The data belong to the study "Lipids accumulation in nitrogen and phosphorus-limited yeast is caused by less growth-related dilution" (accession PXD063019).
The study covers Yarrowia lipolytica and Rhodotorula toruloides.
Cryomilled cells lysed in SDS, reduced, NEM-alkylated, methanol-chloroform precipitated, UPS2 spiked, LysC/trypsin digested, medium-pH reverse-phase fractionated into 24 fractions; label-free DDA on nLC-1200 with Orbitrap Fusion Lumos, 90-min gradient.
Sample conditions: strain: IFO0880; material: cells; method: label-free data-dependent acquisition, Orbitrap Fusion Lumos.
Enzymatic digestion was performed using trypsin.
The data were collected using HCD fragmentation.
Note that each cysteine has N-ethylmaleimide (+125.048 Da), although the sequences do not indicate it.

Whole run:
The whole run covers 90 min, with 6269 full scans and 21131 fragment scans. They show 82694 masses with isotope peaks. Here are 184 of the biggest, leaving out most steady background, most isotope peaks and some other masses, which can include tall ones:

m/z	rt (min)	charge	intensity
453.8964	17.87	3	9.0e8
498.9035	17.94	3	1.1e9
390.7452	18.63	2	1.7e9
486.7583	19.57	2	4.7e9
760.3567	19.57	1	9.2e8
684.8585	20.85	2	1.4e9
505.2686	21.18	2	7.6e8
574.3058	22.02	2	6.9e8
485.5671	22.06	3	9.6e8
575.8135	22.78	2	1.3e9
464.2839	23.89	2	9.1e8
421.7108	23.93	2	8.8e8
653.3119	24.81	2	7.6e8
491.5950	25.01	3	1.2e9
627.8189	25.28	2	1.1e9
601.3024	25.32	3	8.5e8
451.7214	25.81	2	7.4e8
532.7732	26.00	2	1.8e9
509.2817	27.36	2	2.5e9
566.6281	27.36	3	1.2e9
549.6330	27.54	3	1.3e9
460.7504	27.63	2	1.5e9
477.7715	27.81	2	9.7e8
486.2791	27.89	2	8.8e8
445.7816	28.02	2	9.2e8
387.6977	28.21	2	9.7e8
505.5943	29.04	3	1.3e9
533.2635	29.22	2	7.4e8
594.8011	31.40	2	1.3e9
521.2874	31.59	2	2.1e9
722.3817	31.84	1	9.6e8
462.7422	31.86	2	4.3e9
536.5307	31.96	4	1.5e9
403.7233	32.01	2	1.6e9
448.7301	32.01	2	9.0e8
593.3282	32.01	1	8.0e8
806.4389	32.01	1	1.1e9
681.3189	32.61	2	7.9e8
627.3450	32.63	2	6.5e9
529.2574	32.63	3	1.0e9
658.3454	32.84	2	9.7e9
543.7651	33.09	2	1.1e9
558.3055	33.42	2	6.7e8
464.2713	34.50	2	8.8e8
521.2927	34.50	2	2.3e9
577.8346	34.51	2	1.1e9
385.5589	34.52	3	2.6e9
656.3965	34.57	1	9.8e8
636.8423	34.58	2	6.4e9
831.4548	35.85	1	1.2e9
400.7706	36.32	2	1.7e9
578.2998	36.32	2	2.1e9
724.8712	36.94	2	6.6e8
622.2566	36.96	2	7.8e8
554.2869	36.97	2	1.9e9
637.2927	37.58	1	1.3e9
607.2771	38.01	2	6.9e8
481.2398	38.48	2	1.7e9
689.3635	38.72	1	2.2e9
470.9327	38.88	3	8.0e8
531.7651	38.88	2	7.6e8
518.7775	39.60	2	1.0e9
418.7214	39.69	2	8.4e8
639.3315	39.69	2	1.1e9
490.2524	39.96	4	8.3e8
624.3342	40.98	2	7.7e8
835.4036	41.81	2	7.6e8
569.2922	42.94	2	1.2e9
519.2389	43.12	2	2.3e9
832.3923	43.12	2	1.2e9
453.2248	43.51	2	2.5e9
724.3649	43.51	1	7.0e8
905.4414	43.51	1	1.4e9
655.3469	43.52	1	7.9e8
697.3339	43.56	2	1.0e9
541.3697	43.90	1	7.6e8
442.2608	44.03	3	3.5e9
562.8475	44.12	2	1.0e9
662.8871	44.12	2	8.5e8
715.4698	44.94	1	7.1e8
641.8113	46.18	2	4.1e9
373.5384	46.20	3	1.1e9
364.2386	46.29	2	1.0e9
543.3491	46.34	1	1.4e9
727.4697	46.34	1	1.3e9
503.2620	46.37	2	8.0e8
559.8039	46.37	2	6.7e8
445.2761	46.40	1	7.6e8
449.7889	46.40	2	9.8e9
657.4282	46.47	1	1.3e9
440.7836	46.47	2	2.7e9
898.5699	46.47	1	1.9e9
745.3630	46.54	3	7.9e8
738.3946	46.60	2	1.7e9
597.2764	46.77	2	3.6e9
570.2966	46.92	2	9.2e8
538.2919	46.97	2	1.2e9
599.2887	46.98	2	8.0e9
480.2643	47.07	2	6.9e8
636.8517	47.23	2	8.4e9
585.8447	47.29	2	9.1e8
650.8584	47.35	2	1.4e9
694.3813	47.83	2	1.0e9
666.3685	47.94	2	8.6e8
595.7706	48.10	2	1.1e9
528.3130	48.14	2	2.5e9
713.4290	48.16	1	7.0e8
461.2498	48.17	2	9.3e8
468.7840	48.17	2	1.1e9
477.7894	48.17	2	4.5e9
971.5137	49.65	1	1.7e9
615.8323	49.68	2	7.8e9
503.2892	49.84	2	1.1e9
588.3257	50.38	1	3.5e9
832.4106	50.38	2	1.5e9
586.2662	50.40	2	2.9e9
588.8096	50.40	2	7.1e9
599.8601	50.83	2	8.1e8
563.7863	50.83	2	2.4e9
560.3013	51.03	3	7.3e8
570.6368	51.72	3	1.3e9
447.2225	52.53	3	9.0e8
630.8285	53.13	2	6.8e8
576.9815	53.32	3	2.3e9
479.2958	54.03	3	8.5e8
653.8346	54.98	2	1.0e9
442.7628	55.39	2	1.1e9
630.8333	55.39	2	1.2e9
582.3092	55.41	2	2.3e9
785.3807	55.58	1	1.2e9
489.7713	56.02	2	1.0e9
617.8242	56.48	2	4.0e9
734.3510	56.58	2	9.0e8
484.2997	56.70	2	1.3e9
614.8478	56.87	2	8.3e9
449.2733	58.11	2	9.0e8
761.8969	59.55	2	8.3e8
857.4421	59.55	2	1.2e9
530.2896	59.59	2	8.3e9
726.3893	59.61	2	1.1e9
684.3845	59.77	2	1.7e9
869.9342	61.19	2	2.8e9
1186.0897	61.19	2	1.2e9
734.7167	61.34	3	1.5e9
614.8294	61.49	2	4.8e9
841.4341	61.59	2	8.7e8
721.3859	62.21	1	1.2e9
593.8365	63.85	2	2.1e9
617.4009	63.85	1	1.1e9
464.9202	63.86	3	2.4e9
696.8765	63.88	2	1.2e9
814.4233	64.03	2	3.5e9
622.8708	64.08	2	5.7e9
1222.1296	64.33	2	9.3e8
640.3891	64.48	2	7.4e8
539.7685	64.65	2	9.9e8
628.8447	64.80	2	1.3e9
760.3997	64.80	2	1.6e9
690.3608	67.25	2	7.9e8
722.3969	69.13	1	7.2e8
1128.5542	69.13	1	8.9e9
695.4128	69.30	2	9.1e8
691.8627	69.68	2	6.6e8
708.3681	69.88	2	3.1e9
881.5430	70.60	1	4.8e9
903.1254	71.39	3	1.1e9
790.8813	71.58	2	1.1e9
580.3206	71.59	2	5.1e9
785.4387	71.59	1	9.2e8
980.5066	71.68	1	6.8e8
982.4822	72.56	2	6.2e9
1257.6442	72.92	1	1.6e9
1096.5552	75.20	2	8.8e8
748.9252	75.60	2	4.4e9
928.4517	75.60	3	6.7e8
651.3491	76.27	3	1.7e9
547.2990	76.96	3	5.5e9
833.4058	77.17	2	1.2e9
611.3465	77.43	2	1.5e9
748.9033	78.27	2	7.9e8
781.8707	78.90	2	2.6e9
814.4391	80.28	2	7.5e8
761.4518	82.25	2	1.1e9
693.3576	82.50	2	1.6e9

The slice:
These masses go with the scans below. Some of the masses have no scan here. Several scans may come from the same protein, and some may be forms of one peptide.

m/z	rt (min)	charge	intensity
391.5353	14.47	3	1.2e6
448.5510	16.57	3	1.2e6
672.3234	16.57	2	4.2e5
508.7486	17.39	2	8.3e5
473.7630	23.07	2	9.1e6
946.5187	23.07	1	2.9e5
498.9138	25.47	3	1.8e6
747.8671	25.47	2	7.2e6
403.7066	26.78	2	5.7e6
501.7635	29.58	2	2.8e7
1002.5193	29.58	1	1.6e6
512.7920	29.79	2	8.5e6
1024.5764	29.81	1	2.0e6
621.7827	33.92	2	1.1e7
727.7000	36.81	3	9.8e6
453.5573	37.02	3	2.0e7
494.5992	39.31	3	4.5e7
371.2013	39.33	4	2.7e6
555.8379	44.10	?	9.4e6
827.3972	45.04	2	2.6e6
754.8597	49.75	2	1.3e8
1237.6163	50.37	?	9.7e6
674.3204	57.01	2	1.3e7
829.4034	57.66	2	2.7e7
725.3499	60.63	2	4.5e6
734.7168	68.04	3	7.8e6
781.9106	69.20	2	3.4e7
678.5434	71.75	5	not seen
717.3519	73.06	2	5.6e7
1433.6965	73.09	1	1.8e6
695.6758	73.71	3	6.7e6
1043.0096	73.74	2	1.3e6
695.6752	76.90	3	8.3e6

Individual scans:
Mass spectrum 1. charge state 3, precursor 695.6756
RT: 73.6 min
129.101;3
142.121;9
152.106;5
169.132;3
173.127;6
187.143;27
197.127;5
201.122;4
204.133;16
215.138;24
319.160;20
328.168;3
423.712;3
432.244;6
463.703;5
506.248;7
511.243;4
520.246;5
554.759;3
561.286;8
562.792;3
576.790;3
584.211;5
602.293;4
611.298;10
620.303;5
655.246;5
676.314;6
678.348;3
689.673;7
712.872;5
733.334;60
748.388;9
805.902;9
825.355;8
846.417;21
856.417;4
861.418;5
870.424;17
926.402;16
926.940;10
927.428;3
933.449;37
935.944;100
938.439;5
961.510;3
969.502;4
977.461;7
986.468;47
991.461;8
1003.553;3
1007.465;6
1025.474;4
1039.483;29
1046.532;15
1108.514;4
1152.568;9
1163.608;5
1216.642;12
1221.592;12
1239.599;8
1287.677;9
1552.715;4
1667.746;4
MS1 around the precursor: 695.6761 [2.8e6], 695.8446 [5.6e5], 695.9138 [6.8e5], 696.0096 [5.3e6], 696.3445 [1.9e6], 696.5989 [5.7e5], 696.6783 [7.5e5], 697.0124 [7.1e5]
Peptide call: LTMEDAHAGILSLGDELN(deam)GK
Confidence: near certain
Protein: protein-serine/threonine phosphatase (AAT19DRAFT_10999, A0A2S9ZYL7)
Labelled peaks:
y2: 204.133
y3: 319.160
y4: 432.244
y5: 561.286
y6: 676.314
y7: 733.334
y8: 846.417
y8 2+: 423.712
y9: 933.449
y10: 1046.532
y12: 1216.642
y13: 1287.677
y14 2+: 712.872
y15 2+: 748.388
y16 2+: 805.902
y17 2+: 870.424
y18 2+: 935.944
y19 2+: 986.468
b2: 215.138
b9: 926.402
b9 2+: 463.703
b10: 1039.483
b10 2+: 520.246
b11: 1152.568
b11 2+: 576.790
b12: 1239.599
b12 2+: 620.303
y1-H2O: 129.101
y17-H2O 2+: 861.418
y18-H2O 2+: 926.940
y18-NH3 2+: 927.428
y19-H2O 2+: 977.461
b2-H2O: 197.127
b3-H2O: 328.168
b10-H2O 2+: 511.243
b12-H2O: 1221.592
b12-H2O 2+: 611.298
a2: 187.143
p-H2O 3+: 689.673
int. LS-CO: 173.127
int. LS: 201.122

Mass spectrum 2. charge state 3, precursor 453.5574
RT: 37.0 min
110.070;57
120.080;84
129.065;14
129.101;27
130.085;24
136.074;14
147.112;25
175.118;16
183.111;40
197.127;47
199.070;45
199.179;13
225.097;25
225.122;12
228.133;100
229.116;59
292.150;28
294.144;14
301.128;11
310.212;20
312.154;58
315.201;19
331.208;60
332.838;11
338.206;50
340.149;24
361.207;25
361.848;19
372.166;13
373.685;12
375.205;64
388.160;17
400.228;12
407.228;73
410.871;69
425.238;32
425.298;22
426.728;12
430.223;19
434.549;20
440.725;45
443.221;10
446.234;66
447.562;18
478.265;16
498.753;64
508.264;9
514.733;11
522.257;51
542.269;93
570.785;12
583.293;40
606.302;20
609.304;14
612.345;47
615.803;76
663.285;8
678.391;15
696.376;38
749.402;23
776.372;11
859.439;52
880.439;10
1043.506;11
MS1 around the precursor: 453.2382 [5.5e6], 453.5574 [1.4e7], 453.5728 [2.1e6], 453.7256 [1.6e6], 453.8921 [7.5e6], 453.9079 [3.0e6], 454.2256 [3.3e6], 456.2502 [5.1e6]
Peptide call: GAFSHYLHN(deam)GVR
Confidence: near certain
Protein: Cytochrome b-c1 complex subunit 8 (FGENESH: predicted gene_3.197, A0A061B7C7)
Labelled peaks:
y1: 175.118
y3: 331.208
y4: 446.234
y5: 583.293
y5 2+: 292.150
y6: 696.376
y7: 859.439
y7 2+: 430.223
y8 2+: 498.753
y9 2+: 542.269
y9 3+: 361.848
y10 2+: 615.803
y10 3+: 410.871
y11 3+: 434.549
b2: 129.065
b6: 663.285
b7: 776.372
b9 2+: 514.733
int. FSH: 372.166
int. SHY: 388.160
imm. H: 110.070
imm. F: 120.080
imm. Y: 136.074

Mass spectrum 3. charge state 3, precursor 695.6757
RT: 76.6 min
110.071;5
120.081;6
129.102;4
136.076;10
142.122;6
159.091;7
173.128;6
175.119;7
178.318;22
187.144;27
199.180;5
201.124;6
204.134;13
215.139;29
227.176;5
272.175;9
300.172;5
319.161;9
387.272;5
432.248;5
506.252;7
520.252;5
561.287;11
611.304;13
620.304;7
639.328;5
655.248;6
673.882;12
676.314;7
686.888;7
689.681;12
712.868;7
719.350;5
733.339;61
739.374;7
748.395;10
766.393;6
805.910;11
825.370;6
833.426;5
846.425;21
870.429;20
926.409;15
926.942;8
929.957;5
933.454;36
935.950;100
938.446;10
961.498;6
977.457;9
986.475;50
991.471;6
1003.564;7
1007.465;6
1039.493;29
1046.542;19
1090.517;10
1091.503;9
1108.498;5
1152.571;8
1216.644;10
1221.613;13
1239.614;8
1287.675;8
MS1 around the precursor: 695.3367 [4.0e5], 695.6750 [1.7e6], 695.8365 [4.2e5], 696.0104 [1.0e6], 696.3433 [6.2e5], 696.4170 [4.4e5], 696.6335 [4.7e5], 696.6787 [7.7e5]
Same precursor as scan 1, but 3 min later. The peaks in common include that scan's y12, y13, y14 2+, y15 2+, y16 2+, y17 2+, y18 2+ and y19 2+.
Peptide call: LTMEDAHAGILSLGDELN(deam)GK
Confidence: near certain
Protein: protein-serine/threonine phosphatase (AAT19DRAFT_10999, A0A2S9ZYL7)
Labelled peaks:
y2: 204.134
y3: 319.161
y4: 432.248
y5: 561.287
y6: 676.314
y7: 733.339
y8: 846.425
y9: 933.454
y10: 1046.542
y12: 1216.644
y13: 1287.675
y14 2+: 712.868
y15 2+: 748.395
y16 2+: 805.910
y17 2+: 870.429
y18 2+: 935.950
y19 2+: 986.475
b2: 215.139
b9: 926.409
b10: 1039.493
b10 2+: 520.252
b11: 1152.571
b12: 1239.614
b12 2+: 620.304
y1-H2O: 129.102
y18-H2O 2+: 926.942
y19-H2O 2+: 977.457
b12-H2O: 1221.613
b12-H2O 2+: 611.304
a2: 187.144
p-H2O 3+: 689.681
int. LS-CO: 173.128
int. IL-CO: 199.180
int. LS: 201.124
int. IL: 227.176
imm. H: 110.071

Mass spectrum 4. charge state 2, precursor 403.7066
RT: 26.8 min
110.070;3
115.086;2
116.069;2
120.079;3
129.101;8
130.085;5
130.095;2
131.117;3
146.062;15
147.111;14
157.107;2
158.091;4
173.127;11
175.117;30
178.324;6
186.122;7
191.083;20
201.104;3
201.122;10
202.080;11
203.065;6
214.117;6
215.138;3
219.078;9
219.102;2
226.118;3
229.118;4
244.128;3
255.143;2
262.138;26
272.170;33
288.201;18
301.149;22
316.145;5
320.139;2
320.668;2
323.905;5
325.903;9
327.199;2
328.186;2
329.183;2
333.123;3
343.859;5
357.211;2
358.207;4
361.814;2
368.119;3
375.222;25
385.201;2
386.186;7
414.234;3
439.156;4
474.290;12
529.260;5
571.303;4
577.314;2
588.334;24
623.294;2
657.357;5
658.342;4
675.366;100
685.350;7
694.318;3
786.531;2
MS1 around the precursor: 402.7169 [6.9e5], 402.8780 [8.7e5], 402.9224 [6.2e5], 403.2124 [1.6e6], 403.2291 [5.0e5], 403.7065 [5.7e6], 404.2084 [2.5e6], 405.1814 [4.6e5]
Peptide call: MSNVLDK
Confidence: near certain
Protein: Chitin synthase (FGENESH: predicted gene_6.420, A0A0K3CGD5)
Labelled peaks:
y1: 147.111
y2: 262.138
y3: 375.222
y4: 474.290
y5: 588.334
y6: 675.366
b2: 219.078
b3: 333.123
y1-H2O: 129.101
y1-NH3: 130.085
y2-H2O: 244.128
y3-H2O: 357.211
y5-NH3: 571.303
y6-H2O: 657.357
y6-NH3: 658.342
y6-H2O 2+: 329.183
a2: 191.083
int. NV-CO: 186.122
int. LD-CO: 201.122
int. SN: 202.080
int. NV: 214.117
int. LD: 229.118
int. SNV: 301.149
int. NVL: 327.199
int. VLD: 328.186
int. SNVL: 414.234

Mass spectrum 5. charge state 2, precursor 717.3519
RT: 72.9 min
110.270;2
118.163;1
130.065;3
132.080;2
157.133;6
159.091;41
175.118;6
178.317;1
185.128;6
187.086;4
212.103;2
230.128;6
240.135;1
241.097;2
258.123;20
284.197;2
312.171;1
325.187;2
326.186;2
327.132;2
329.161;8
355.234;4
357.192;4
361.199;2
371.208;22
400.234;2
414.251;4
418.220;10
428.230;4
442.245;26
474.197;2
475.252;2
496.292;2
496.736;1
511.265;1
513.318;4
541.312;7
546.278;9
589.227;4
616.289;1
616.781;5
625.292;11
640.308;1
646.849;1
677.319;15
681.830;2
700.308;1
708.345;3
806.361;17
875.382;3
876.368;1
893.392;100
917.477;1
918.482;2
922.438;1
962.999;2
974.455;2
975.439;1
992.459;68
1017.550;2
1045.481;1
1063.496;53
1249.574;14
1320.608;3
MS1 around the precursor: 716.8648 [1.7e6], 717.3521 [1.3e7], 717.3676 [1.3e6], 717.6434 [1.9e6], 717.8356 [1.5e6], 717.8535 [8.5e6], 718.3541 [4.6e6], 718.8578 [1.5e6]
Peptide call: LAWAVSEMQGWR
Confidence: near certain
Protein: protein-serine/threonine phosphatase (AAT19DRAFT_10999, A0A2S9ZYL7)
Labelled peaks:
y1: 175.118
y2: 361.199
y3: 418.220
y4: 546.278
y5: 677.319
y6: 806.361
y7: 893.392
y8: 992.459
y8 2+: 496.736
y9: 1063.496
y10: 1249.574
y10 2+: 625.292
y11: 1320.608
b2: 185.128
b3: 371.208
b4: 442.245
b5: 541.312
y7-H2O: 875.382
y7-NH3: 876.368
y8-H2O: 974.455
y8-NH3: 975.439
y9-H2O: 1045.481
y10-H2O 2+: 616.289
y10-NH3 2+: 616.781
a2: 157.133
a4: 414.251
a5: 513.318
p-H2O 2+: 708.345
int. AW-CO: 230.128
int. AW: 258.123
int. AWA: 329.161
int. WAV: 357.192
int. AWAV: 428.230
imm. W: 159.091

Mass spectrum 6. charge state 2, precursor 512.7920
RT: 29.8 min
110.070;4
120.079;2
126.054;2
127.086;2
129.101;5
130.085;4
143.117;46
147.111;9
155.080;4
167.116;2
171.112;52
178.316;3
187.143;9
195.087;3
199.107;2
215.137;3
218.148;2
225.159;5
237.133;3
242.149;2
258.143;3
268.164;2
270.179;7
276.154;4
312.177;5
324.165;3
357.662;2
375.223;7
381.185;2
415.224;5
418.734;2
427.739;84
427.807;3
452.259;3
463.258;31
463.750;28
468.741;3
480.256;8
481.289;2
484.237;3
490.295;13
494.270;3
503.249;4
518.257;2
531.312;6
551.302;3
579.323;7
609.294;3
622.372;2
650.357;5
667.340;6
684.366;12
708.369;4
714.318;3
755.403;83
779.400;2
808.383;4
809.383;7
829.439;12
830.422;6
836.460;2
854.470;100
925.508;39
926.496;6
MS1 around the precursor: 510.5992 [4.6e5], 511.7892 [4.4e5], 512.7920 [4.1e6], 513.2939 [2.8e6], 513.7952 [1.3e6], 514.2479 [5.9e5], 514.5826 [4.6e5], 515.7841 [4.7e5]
Peptide call: VAVAH(ox)GVVEK
Confidence: very likely
Protein: Isoleucine--tRNA ligase, cytoplasmic (AAT19DRAFT_13446, A0A2T0AEL0)
Labelled peaks:
y1: 147.111
y2: 276.154
y3: 375.223
y5: 531.312
y6: 684.366
y7: 755.403
y8: 854.470
y8 2+: 427.739
y9: 925.508
y9 2+: 463.258
b2: 171.112
b3: 270.179
b5: 494.270
b7: 650.357
y1-H2O: 129.101
y1-NH3: 130.085
y2-H2O: 258.143
y6-NH3: 667.340
y8-H2O: 836.460
y8-H2O 2+: 418.734
a2: 143.117
int. AVA: 242.149
int. VAH(ox): 324.165
int. VAH(ox)G: 381.185
imm. H: 110.070

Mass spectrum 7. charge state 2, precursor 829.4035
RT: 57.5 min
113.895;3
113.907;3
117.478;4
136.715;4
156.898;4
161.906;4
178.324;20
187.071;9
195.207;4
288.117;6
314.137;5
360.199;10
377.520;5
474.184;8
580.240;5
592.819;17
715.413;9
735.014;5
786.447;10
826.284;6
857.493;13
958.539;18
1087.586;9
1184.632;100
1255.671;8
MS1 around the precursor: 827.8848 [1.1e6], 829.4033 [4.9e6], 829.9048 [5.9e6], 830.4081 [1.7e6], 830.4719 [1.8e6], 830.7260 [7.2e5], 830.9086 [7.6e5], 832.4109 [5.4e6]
Peptide call: GETDAPETAAELIGQR
Confidence: near certain
Protein: Chitin synthase (FGENESH: predicted gene_6.420, A0A0K3CGD5)
Labelled peaks:
y3: 360.199
y6: 715.413
y7: 786.447
y8: 857.493
y9: 958.539
y10: 1087.586
y11: 1184.632
y11 2+: 592.819
y12: 1255.671
b2: 187.071
b3: 288.117
b5: 474.184

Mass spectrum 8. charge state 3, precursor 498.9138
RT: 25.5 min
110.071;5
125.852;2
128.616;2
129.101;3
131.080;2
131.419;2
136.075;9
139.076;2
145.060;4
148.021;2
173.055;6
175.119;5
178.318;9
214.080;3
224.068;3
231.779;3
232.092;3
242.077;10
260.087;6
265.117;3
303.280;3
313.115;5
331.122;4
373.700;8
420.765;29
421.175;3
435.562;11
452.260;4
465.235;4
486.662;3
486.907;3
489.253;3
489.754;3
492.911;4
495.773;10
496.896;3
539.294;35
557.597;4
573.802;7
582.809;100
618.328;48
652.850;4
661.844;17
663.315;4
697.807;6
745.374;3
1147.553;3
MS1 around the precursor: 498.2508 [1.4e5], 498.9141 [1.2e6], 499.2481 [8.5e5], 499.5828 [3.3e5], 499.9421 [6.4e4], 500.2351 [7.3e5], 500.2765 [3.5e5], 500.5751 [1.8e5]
Peptide call: DGSASSSAAYGRPLR
Confidence: near certain
Protein: LIM zinc-binding domain-containing protein (AAT19DRAFT_15862, A0A2T0A509)
Labelled peaks:
y1: 175.119
y8 2+: 452.260
y9 2+: 495.773
y10 2+: 539.294
y11 2+: 582.809
y12 2+: 618.328
y13 2+: 661.844
b2: 173.055
b3: 260.087
b4: 331.122
y11-H2O 2+: 573.802
b3-H2O: 242.077
b4-H2O: 313.115
a2: 145.060
a3: 232.092
p-H2O 3+: 492.911
imm. Y: 136.075

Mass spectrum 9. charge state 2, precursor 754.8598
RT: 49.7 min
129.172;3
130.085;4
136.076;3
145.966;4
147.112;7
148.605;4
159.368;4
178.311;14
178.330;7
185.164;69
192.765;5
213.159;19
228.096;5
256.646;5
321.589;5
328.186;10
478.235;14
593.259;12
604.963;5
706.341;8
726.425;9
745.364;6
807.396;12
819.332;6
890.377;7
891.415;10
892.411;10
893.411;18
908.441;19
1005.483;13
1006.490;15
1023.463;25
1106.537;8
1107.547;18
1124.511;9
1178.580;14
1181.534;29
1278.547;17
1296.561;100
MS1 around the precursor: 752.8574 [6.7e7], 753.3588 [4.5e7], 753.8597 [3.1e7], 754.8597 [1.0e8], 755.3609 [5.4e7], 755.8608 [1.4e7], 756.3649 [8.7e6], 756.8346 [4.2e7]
Peptide call: VIDGTDTTLDAMEK
Confidence: near certain
Protein: Peptidyl-prolyl cis-trans isomerase (Rt10032_c07g3300, A0A511KFZ2)
Labelled peaks:
y1: 147.112
y4: 478.235
y5: 593.259
y6: 706.341
y7: 807.396
y8: 908.441
y9: 1023.463
y10: 1124.511
y11: 1181.534
y12: 1296.561
b2: 213.159
b3: 328.186
y1-NH3: 130.085
y8-NH3: 891.415
y12-H2O: 1278.547
a2: 185.164
y8-NH3 isotope: 892.411

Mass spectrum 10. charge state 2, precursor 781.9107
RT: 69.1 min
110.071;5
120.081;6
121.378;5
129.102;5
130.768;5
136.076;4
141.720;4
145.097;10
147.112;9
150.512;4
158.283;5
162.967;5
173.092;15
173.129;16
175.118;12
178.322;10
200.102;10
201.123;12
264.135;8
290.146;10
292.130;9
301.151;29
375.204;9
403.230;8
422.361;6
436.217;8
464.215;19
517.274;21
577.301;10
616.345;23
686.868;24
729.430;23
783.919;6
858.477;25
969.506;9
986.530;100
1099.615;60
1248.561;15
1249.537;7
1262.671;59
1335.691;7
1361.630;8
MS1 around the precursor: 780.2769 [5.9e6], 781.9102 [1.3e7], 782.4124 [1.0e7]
Peptide call: TAQYIQEIVNIDR
Confidence: near certain
Protein: Serine/arginine repetitive matrix protein 2 (FGENESH: predicted gene_4.200, A0A0K3CCC7)
Labelled peaks:
y1: 175.118
y2: 290.146
y3: 403.230
y4: 517.274
y5: 616.345
y6: 729.430
y7: 858.477
y8: 986.530
y9: 1099.615
y10: 1262.671
b2: 173.092
b3: 301.151
b4: 464.215
b5: 577.301
y8-NH3: 969.506
y11-H2O 2+: 686.868
a2: 145.097
a4: 436.217
int. AQ: 200.102
int. QY-CO: 264.135
int. QY: 292.130
imm. Y: 136.076

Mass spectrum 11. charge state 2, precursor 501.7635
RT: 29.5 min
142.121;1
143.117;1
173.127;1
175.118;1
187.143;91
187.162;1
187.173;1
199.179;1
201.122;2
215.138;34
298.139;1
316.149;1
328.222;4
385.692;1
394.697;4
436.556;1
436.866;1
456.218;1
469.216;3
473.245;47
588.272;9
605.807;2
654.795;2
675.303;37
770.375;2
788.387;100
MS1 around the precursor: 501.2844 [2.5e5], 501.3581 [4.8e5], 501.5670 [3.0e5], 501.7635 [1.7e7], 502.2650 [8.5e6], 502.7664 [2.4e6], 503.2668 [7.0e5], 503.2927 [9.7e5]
Peptide call: TILSDPNSR
Confidence: near certain
Protein: alanine--glyoxylate transaminase (Rt10032_c06g2900, A0A511KES7)
Labelled peaks:
y1: 175.118
y4: 473.245
y5: 588.272
y6: 675.303
y7: 788.387
y7 2+: 394.697
b2: 215.138
b3: 328.222
y4-NH3: 456.218
y7-H2O: 770.375
y7-H2O 2+: 385.692
a2: 187.143
int. LS-CO: 173.127
int. LS: 201.122
int. LSD-H2O: 298.139
int. LSD: 316.149

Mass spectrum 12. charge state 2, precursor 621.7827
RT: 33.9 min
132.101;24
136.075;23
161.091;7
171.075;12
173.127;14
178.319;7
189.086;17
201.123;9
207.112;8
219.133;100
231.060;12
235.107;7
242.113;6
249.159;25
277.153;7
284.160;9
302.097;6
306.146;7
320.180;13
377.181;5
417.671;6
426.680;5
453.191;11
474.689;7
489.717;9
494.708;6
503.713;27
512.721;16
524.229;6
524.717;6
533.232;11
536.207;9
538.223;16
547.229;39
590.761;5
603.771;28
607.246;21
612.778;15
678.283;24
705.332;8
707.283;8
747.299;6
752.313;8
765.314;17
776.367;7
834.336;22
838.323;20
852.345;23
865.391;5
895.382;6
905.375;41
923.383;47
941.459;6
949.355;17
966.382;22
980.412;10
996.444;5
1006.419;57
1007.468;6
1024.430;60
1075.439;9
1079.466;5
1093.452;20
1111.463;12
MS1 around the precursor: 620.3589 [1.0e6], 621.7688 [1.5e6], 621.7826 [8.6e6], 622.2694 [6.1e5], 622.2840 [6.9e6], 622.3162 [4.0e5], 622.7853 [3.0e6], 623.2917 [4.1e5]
Peptide call: DDAPHAASSATSL
Confidence: near certain
Protein: protein-serine/threonine phosphatase (AAT19DRAFT_10999, A0A2S9ZYL7)
Labelled peaks:
y1: 132.101
y2: 219.133
y3: 320.180
y10: 941.459
b2: 231.060
b3: 302.097
b5: 536.207
b6: 607.246
b7: 678.283
b8: 765.314
b9: 852.345
b9 2+: 426.680
b10: 923.383
b11: 1024.430
b11 2+: 512.721
b12: 1111.463
y2-H2O: 201.123
b8-H2O: 747.299
b9-H2O: 834.336
b9-H2O 2+: 417.671
b10-H2O: 905.375
b10-H2O 2+: 453.191
b11-H2O: 1006.419
b11-H2O 2+: 503.713
b12-H2O: 1093.452
b12-H2O 2+: 547.229
a10: 895.382
p-H2O 2+: 612.778
int. TS-CO: 161.091
int. TS-H2O: 171.075
int. TS: 189.086
Likely also present: YLQMNTDDDK (2+), giving b2 277.153, y6 707.283, y7 838.323, y8 966.382, y9 1079.466

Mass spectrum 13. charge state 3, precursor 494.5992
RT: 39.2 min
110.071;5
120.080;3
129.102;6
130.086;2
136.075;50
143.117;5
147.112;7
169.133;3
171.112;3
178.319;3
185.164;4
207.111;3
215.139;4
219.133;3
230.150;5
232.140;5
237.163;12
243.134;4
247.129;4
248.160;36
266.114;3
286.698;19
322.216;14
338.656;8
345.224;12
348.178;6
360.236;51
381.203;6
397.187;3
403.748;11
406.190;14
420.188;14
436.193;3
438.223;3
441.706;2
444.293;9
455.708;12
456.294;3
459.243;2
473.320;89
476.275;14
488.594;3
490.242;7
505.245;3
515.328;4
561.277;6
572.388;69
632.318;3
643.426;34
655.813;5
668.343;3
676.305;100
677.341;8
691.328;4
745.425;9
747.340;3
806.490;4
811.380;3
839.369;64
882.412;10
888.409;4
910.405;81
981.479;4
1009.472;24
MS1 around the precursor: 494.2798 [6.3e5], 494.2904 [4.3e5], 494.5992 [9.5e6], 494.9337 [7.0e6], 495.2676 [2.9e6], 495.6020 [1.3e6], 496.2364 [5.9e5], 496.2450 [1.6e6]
Peptide call: FRADADYAVLGRK
Confidence: near certain
Protein: Isoleucine--tRNA ligase, cytoplasmic (AAT19DRAFT_13446, A0A2T0AEL0)
Labelled peaks:
y1: 147.112
y3: 360.236
y4: 473.320
y4 2+: 237.163
y5: 572.388
y5 2+: 286.698
y6: 643.426
y6 2+: 322.216
y7: 806.490
y7 2+: 403.748
b4: 490.242
b5: 561.277
b6: 676.305
b6 2+: 338.656
b7: 839.369
b7 2+: 420.188
b8: 910.405
b8 2+: 455.708
b9: 1009.472
b9 2+: 505.245
b12 2+: 668.343
y1-H2O: 129.102
y1-NH3: 130.086
y4-NH3: 456.294
a8: 882.412
a9: 981.479
p-H2O 3+: 488.594
int. AV-CO: 143.117
int. AV: 171.112
imm. F: 120.080
imm. Y: 136.075

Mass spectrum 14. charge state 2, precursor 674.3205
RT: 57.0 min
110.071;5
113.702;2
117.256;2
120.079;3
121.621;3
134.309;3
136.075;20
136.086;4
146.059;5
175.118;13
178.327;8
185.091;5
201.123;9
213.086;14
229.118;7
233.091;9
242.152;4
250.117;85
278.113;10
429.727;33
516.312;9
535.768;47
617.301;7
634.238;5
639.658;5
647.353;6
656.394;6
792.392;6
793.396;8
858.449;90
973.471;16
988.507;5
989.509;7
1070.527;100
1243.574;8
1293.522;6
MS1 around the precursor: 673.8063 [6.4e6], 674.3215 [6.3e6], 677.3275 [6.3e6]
Peptide call: NYPDPNMIIDR
Confidence: near certain
Protein: Isoleucine--tRNA ligase, cytoplasmic (AAT19DRAFT_13446, A0A2T0AEL0)
Labelled peaks:
y1: 175.118
y4: 516.312
y5: 647.353
y7: 858.449
y7 2+: 429.727
y8: 973.471
y9: 1070.527
y9 2+: 535.768
y10 2+: 617.301
b2: 278.113
a2: 250.117
int. PD-CO: 185.091
int. ID-CO: 201.123
int. PD: 213.086
int. ID: 229.118
imm. Y: 136.075

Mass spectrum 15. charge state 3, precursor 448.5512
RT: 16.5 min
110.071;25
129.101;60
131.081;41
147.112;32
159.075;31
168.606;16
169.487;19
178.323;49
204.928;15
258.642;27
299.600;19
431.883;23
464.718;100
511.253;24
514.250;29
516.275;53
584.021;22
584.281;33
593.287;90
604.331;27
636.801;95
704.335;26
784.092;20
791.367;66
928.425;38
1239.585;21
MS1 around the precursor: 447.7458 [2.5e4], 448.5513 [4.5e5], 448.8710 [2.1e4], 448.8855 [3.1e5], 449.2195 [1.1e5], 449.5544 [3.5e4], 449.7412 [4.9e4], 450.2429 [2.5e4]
Peptide call: ASSAVHSGMPTGNK
Confidence: near certain
Protein: Cytochrome b-c1 complex subunit 8 (FGENESH: predicted gene_3.197, A0A061B7C7)
Labelled peaks:
y1: 147.112
y2 2+: 131.081
y5: 516.275
y5 2+: 258.642
y7: 704.335
y8: 791.367
y9: 928.425
y9 2+: 464.718
y10 2+: 514.250
y12 2+: 593.287
y13 2+: 636.801
b2: 159.075
y1-H2O: 129.101
y12-H2O 2+: 584.281
imm. H: 110.071

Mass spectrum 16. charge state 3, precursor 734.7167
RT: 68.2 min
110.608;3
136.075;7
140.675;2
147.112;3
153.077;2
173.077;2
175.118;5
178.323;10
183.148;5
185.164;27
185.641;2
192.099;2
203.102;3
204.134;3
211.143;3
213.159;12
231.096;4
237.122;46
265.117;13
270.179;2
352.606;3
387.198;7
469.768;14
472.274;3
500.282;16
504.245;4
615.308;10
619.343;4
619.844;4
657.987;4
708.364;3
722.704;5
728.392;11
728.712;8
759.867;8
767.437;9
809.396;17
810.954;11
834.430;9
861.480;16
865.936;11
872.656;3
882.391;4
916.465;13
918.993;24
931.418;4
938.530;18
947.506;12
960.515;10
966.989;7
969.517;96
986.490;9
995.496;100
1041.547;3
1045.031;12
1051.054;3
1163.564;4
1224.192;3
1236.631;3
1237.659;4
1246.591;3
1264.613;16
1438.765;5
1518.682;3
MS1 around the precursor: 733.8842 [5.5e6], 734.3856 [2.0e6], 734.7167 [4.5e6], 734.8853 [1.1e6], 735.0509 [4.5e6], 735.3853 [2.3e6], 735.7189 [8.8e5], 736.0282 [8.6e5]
Peptide call: TYTDTSGRPLATPLIDIPDR
Confidence: near certain
Protein: BY PROTMAP: gi|472580433|gb|EMS18233.1| chromatin structure-remodeling complex protein Rsc1 [Rhodosporidium toruloides NP11] gi|647395148|emb|CDR36354.1| RHTO0S02e00848g1_1 [Rhodosporidium toruloides] (FGENESH: predicted gene_1.426, A0A0K3C7U3)
Labelled peaks:
y1: 175.118
y3: 387.198
y4: 500.282
y5: 615.308
y6: 728.392
y8: 938.530
y8 2+: 469.768
y14 2+: 767.437
y15 2+: 810.954
y16 2+: 861.480
y17 2+: 918.993
y18 2+: 969.517
y19 2+: 1051.054
b2: 265.117
b8: 882.391
b11: 1163.564
b12: 1264.613
y18-H2O 2+: 960.515
a2: 237.122
p-H2O 3+: 728.712
int. PL-CO: 183.148
int. PL: 211.143
imm. Y: 136.075

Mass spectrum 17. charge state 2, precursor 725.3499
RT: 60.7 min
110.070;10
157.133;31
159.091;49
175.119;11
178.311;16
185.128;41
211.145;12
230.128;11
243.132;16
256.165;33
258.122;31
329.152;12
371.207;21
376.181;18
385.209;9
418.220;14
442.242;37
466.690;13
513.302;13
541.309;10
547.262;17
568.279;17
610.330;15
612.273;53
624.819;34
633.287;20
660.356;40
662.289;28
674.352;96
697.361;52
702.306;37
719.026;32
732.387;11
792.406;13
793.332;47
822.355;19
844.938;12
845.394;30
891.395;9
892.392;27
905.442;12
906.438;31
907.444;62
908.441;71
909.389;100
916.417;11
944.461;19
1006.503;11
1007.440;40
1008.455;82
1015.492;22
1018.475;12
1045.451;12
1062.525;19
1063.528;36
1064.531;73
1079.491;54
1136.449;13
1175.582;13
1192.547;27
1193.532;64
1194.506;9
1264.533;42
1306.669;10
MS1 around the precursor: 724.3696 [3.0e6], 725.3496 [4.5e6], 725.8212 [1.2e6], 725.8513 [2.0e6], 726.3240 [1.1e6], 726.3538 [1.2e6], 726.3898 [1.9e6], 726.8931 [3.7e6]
Against scan 5, the neutral mass is about 16.00 Da heavier. Shared peaks include scan 5's b2, b3, b4, b5, y1 and y3. Moved by the same mass, divided by the ion's charge: scan 5's y6 to 822.355, y7 to 909.389, y8 to 1008.455, y9 to 1079.491, y10 2+ to 633.287.
Peptide call: LAWAVSEM(ox)QGWR
Confidence: near certain
Protein: protein-serine/threonine phosphatase (AAT19DRAFT_10999, A0A2S9ZYL7)
Labelled peaks:
y1: 175.119
y3: 418.220
y6: 822.355
y7: 909.389
y8: 1008.455
y9: 1079.491
y10 2+: 633.287
b2: 185.128
b3: 371.207
b4: 442.242
b5: 541.309
y8-CH4SO: 944.461
y9-CH4SO: 1015.492
b6-H2O: 610.330
a2: 157.133
imm. W: 159.091

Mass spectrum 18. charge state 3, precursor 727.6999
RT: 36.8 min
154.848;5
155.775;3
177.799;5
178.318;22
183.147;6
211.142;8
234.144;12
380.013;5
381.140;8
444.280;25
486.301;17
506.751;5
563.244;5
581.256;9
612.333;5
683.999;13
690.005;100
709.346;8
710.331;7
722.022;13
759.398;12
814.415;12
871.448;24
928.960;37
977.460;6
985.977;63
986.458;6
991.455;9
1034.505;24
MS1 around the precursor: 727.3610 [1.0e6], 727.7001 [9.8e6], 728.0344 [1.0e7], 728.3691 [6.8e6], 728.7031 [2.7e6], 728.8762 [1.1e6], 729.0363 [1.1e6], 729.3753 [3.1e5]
Peptide call: LPNDNGVRPTTQEGTDTPIR
Confidence: very likely
Protein: Proteophosphoglycan ppg4 (FGENESH: predicted gene_1.511, A0A0K3C826)
Labelled peaks:
y4: 486.301
y7: 759.398
y15 2+: 814.415
y16 2+: 871.448
y17 2+: 928.960
y18 2+: 985.977
y19 2+: 1034.505
y19 3+: 690.005
b2: 211.142
y18-NH3 2+: 977.460
a2: 183.147
p-NH3 3+: 722.022

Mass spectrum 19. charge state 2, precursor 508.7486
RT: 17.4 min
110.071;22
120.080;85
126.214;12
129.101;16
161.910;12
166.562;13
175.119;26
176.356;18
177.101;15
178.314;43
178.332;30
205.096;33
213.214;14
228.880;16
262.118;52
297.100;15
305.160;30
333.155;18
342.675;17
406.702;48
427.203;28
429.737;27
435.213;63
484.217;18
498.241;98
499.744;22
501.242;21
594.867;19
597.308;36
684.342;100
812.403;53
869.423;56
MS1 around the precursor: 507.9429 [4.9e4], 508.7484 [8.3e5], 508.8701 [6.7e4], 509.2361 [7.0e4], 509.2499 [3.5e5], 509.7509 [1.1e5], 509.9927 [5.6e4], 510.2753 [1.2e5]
Peptide call: FGGASVAHDR
Confidence: near certain
Protein: FGENESH: predicted gene_5.579 protein (FGENESH: predicted gene_5.579, A0A0K3CE14)
Labelled peaks:
y1: 175.119
y3: 427.203
y4: 498.241
y5: 597.308
y6: 684.342
y6 2+: 342.675
y8: 812.403
y8 2+: 406.702
y9: 869.423
y9 2+: 435.213
b2: 205.096
b3: 262.118
b4: 333.155
b6-H2O: 501.242
a2: 177.101
a4: 305.160
p-H2O 2+: 499.744
imm. H: 110.071
imm. F: 120.080

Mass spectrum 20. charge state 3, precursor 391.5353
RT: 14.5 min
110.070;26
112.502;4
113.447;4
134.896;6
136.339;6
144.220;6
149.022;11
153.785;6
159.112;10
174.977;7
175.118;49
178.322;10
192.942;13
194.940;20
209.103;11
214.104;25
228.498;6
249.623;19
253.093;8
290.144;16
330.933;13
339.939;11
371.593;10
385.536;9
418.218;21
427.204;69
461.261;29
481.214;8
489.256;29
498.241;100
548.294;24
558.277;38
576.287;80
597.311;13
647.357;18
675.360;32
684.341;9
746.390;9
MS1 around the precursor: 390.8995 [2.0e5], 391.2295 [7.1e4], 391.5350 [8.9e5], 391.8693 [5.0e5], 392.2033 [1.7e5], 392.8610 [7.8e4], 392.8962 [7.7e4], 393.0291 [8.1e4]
Against scan 19, this peptide measures about 156.10 Da heavier. Shared peaks include scan 19's y1, y3, y4, y5 and y6. Shifted by that mass: that scan's b3 to 418.218 (b4 here), b4 to 489.256 (b5 here).
Peptide call: RFGGASVAHDR
Confidence: near certain
Protein: FGENESH: predicted gene_5.579 protein (FGENESH: predicted gene_5.579, A0A0K3CE14)
Labelled peaks:
y1: 175.118
y2: 290.144
y3: 427.204
y3 2+: 214.104
y4: 498.241
y4 2+: 249.623
y5: 597.311
y6: 684.341
b4: 418.218
b5: 489.256
b6: 576.287
b7: 675.360
b8: 746.390
y4-NH3: 481.214
b6-H2O: 558.277
a5: 461.261
a6: 548.294
a7: 647.357
p-H2O 3+: 385.536
int. AH: 209.103
int. HD: 253.093
imm. H: 110.070

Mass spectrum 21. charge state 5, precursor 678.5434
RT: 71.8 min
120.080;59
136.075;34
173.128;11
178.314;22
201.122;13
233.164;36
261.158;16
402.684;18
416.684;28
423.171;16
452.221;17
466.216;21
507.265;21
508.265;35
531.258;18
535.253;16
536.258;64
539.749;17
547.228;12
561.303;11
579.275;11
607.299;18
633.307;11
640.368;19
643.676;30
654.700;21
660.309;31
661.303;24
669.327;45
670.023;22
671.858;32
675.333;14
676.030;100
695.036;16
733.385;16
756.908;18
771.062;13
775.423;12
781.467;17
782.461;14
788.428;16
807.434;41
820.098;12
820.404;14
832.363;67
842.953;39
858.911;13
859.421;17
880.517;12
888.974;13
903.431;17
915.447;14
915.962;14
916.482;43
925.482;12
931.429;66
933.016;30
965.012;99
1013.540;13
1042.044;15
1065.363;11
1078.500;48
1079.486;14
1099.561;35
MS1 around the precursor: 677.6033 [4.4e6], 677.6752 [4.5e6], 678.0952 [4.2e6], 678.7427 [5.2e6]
Peptide call: DEGRPNYVFLDGPPFATGLPHHGHLLM(ox)GTVK
Confidence: very likely
Protein: Isoleucine--tRNA ligase, cytoplasmic (AAT19DRAFT_13446, A0A2T0AEL0)
Labelled peaks:
y12 2+: 671.858
y14 2+: 756.908
y15 2+: 807.434
y16 2+: 842.953
y17 2+: 916.482
y18 2+: 965.012
y18 3+: 643.676
y19 2+: 1013.540
y19 3+: 676.030
y20 2+: 1042.044
y20 3+: 695.036
y21 2+: 1099.561
y21 3+: 733.385
y22 3+: 771.062
y23 3+: 820.098
b7: 832.363
b7 2+: 416.684
b8: 931.429
b8 2+: 466.216
b9: 1078.500
b9 2+: 539.749
y18-CH4SO 2+: 933.016
a8: 903.431
int. FL-CO: 233.164
int. FL: 261.158
imm. F: 120.080
imm. Y: 136.075

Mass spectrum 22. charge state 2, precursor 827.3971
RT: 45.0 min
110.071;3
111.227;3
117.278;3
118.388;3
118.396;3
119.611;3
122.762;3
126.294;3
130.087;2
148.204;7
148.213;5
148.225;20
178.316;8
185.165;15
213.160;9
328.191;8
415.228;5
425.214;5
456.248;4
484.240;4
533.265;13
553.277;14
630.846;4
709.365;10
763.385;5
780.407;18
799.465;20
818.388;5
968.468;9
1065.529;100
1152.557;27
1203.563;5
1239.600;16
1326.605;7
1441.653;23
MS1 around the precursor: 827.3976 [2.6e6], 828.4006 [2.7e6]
Peptide call: LVDSSSPGMAGVGAYSR
Confidence: near certain
Protein: LIM zinc-binding domain-containing protein (AAT19DRAFT_15862, A0A2T0A509)
Labelled peaks:
y3: 425.214
y5: 553.277
y7: 709.365
y8: 780.407
y10: 968.468
y11: 1065.529
y11 2+: 533.265
y12: 1152.557
y13: 1239.600
y14: 1326.605
y15: 1441.653
b2: 213.160
b3: 328.191
b4: 415.228
y8-NH3: 763.385
b5-H2O: 484.240
a2: 185.165
p-H2O 2+: 818.388

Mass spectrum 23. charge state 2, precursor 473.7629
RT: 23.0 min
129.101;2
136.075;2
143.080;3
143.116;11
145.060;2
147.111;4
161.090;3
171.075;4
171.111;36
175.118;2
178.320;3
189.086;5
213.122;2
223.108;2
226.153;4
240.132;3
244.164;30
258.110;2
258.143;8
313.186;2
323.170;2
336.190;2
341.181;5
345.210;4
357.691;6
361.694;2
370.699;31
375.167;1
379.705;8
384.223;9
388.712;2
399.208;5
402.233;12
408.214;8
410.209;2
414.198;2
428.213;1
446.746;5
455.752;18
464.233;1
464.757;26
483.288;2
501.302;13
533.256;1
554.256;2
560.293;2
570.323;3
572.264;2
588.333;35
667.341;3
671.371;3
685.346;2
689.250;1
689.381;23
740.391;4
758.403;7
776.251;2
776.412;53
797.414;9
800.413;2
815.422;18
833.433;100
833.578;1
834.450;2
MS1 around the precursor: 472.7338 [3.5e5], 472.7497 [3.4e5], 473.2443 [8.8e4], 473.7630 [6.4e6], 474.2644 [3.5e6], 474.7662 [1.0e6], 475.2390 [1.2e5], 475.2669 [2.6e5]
Peptide call: LGSTSVGTPK
Confidence: near certain
Protein: BY PROTMAP: gi|472584031|gb|EMS21647.1| DNA-3-methyladenine glycosylase II [Rhodosporidium toruloides NP11] gi|647400328|emb|CDR45711.1| RHTO0S11e03554g1_1 [Rhodosporidium toruloides] (FGENESH: predicted gene_3.134, A0A0K3CB16)
Labelled peaks:
y1: 147.111
y2: 244.164
y3: 345.210
y4: 402.233
y5: 501.302
y6: 588.333
y7: 689.381
y8: 776.412
y8 2+: 388.712
y9: 833.433
b2: 171.111
b3: 258.143
b9: 800.413
y1-H2O: 129.101
y2-H2O: 226.153
y4-H2O: 384.223
y5-H2O: 483.288
y6-H2O: 570.323
y7-H2O: 671.371
y7-H2O 2+: 336.190
y8-H2O: 758.403
y8-H2O 2+: 379.705
y9-H2O: 815.422
y9-H2O 2+: 408.214
b3-H2O: 240.132
b4-H2O: 341.181
b5-H2O: 428.213
b8-H2O: 685.346
a2: 143.116
p-H2O 2+: 464.757
int. GS: 145.060
int. ST-CO: 161.090
int. ST-H2O: 171.075
int. ST: 189.086

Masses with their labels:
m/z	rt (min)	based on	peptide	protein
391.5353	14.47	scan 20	RFGGASVAHDR	FGENESH: predicted gene_5.579 protein (A0A0K3CE14)
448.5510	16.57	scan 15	ASSAVHSGMPTGNK	Cytochrome b-c1 complex subunit 8 (A0A061B7C7)
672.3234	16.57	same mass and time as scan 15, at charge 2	ASSAVHSGMPTGNK	Cytochrome b-c1 complex subunit 8 (A0A061B7C7)
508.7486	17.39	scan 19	FGGASVAHDR	FGENESH: predicted gene_5.579 protein (A0A0K3CE14)
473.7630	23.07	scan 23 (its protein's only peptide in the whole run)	LGSTSVGTPK	BY PROTMAP: gi|472584031|gb|EMS21647.1| DNA-3-methyladenine glycosylase II [Rhodosporidium toruloides NP11] gi|647400328|emb|CDR45711.1| RHTO0S11e03554g1_1 [Rhodosporidium toruloides] (A0A0K3CB16) (rests on one peptide)
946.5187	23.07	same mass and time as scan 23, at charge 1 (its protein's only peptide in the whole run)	LGSTSVGTPK	BY PROTMAP: gi|472584031|gb|EMS21647.1| DNA-3-methyladenine glycosylase II [Rhodosporidium toruloides NP11] gi|647400328|emb|CDR45711.1| RHTO0S11e03554g1_1 [Rhodosporidium toruloides] (A0A0K3CB16) (rests on one peptide)
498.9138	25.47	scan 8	DGSASSSAAYGRPLR	LIM zinc-binding domain-containing protein (A0A2T0A509)
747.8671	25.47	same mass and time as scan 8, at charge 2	DGSASSSAAYGRPLR	LIM zinc-binding domain-containing protein (A0A2T0A509)
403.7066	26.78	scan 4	MSNVLDK	Chitin synthase (A0A0K3CGD5)
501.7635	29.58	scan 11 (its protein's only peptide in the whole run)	TILSDPNSR	alanine--glyoxylate transaminase (A0A511KES7) (rests on one peptide)
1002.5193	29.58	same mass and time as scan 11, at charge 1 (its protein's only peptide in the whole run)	TILSDPNSR	alanine--glyoxylate transaminase (A0A511KES7) (rests on one peptide)
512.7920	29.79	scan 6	VAVAH(ox)GVVEK	Isoleucine--tRNA ligase, cytoplasmic (A0A2T0AEL0)
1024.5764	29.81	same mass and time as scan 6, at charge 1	VAVAH(ox)GVVEK	Isoleucine--tRNA ligase, cytoplasmic (A0A2T0AEL0)
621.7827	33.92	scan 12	DDAPHAASSATSL	protein-serine/threonine phosphatase (A0A2S9ZYL7)
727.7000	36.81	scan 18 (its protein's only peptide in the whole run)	LPNDNGVRPTTQEGTDTPIR	Proteophosphoglycan ppg4 (A0A0K3C826) (rests on one peptide)
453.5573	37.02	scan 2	GAFSHYLHN(deam)GVR	Cytochrome b-c1 complex subunit 8 (A0A061B7C7)
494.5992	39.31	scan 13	FRADADYAVLGRK	Isoleucine--tRNA ligase, cytoplasmic (A0A2T0AEL0)
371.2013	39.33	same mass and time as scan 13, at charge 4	FRADADYAVLGRK	Isoleucine--tRNA ligase, cytoplasmic (A0A2T0AEL0)
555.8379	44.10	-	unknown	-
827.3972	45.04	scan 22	LVDSSSPGMAGVGAYSR	LIM zinc-binding domain-containing protein (A0A2T0A509)
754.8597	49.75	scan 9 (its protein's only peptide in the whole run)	VIDGTDTTLDAMEK	Peptidyl-prolyl cis-trans isomerase (A0A511KFZ2) (rests on one peptide)
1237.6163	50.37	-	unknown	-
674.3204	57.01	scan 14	NYPDPNMIIDR	Isoleucine--tRNA ligase, cytoplasmic (A0A2T0AEL0)
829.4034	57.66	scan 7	GETDAPETAAELIGQR	Chitin synthase (A0A0K3CGD5)
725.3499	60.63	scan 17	LAWAVSEM(ox)QGWR	protein-serine/threonine phosphatase (A0A2S9ZYL7)
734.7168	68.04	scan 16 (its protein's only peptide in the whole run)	TYTDTSGRPLATPLIDIPDR	BY PROTMAP: gi|472580433|gb|EMS18233.1| chromatin structure-remodeling complex protein Rsc1 [Rhodosporidium toruloides NP11] gi|647395148|emb|CDR36354.1| RHTO0S02e00848g1_1 [Rhodosporidium toruloides] (A0A0K3C7U3) (rests on one peptide)
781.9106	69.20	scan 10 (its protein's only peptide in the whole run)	TAQYIQEIVNIDR	Serine/arginine repetitive matrix protein 2 (A0A0K3CCC7) (rests on one peptide)
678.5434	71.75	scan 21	DEGRPNYVFLDGPPFATGLPHHGHLLM(ox)GTVK	Isoleucine--tRNA ligase, cytoplasmic (A0A2T0AEL0)
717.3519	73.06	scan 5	LAWAVSEMQGWR	protein-serine/threonine phosphatase (A0A2S9ZYL7)
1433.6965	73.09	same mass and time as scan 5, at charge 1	LAWAVSEMQGWR	protein-serine/threonine phosphatase (A0A2S9ZYL7)
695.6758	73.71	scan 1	LTMEDAHAGILSLGDELN(deam)GK	protein-serine/threonine phosphatase (A0A2S9ZYL7)
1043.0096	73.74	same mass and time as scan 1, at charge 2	LTMEDAHAGILSLGDELN(deam)GK	protein-serine/threonine phosphatase (A0A2S9ZYL7)
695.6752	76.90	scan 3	LTMEDAHAGILSLGDELN(deam)GK	protein-serine/threonine phosphatase (A0A2S9ZYL7)

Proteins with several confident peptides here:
- Scans 1, 3, 5, 12 and 17: 3 peptides of protein-serine/threonine phosphatase (AAT19DRAFT_10999, A0A2S9ZYL7). These scans cover residues 57-88 and 486-498 of its 498 residues.
- Scans 2 and 15: 2 peptides of Cytochrome b-c1 complex subunit 8 (FGENESH: predicted gene_3.197, A0A061B7C7). These scans cover residues 3-16 and 47-58 of its 100 residues.
- Scans 4 and 7: 2 peptides of Chitin synthase (FGENESH: predicted gene_6.420, A0A0K3CGD5). These scans cover residues 468-474 and 562-577 of its 979 residues.
- Scans 6, 13, 14 and 21: 4 peptides of Isoleucine--tRNA ligase, cytoplasmic (AAT19DRAFT_13446, A0A2T0AEL0). These scans cover residues 50-80, 356-365, 646-656 and 933-945 of its 1117 residues.
- Scans 8 and 22: 2 peptides of LIM zinc-binding domain-containing protein (AAT19DRAFT_15862, A0A2T0A509). These scans cover residues 127-141 and 188-204 of its 584 residues.
- Scans 19 and 20: 2 peptides of FGENESH: predicted gene_5.579 protein (FGENESH: predicted gene_5.579, A0A0K3CE14). These scans cover residues 325-335 of its 349 residues.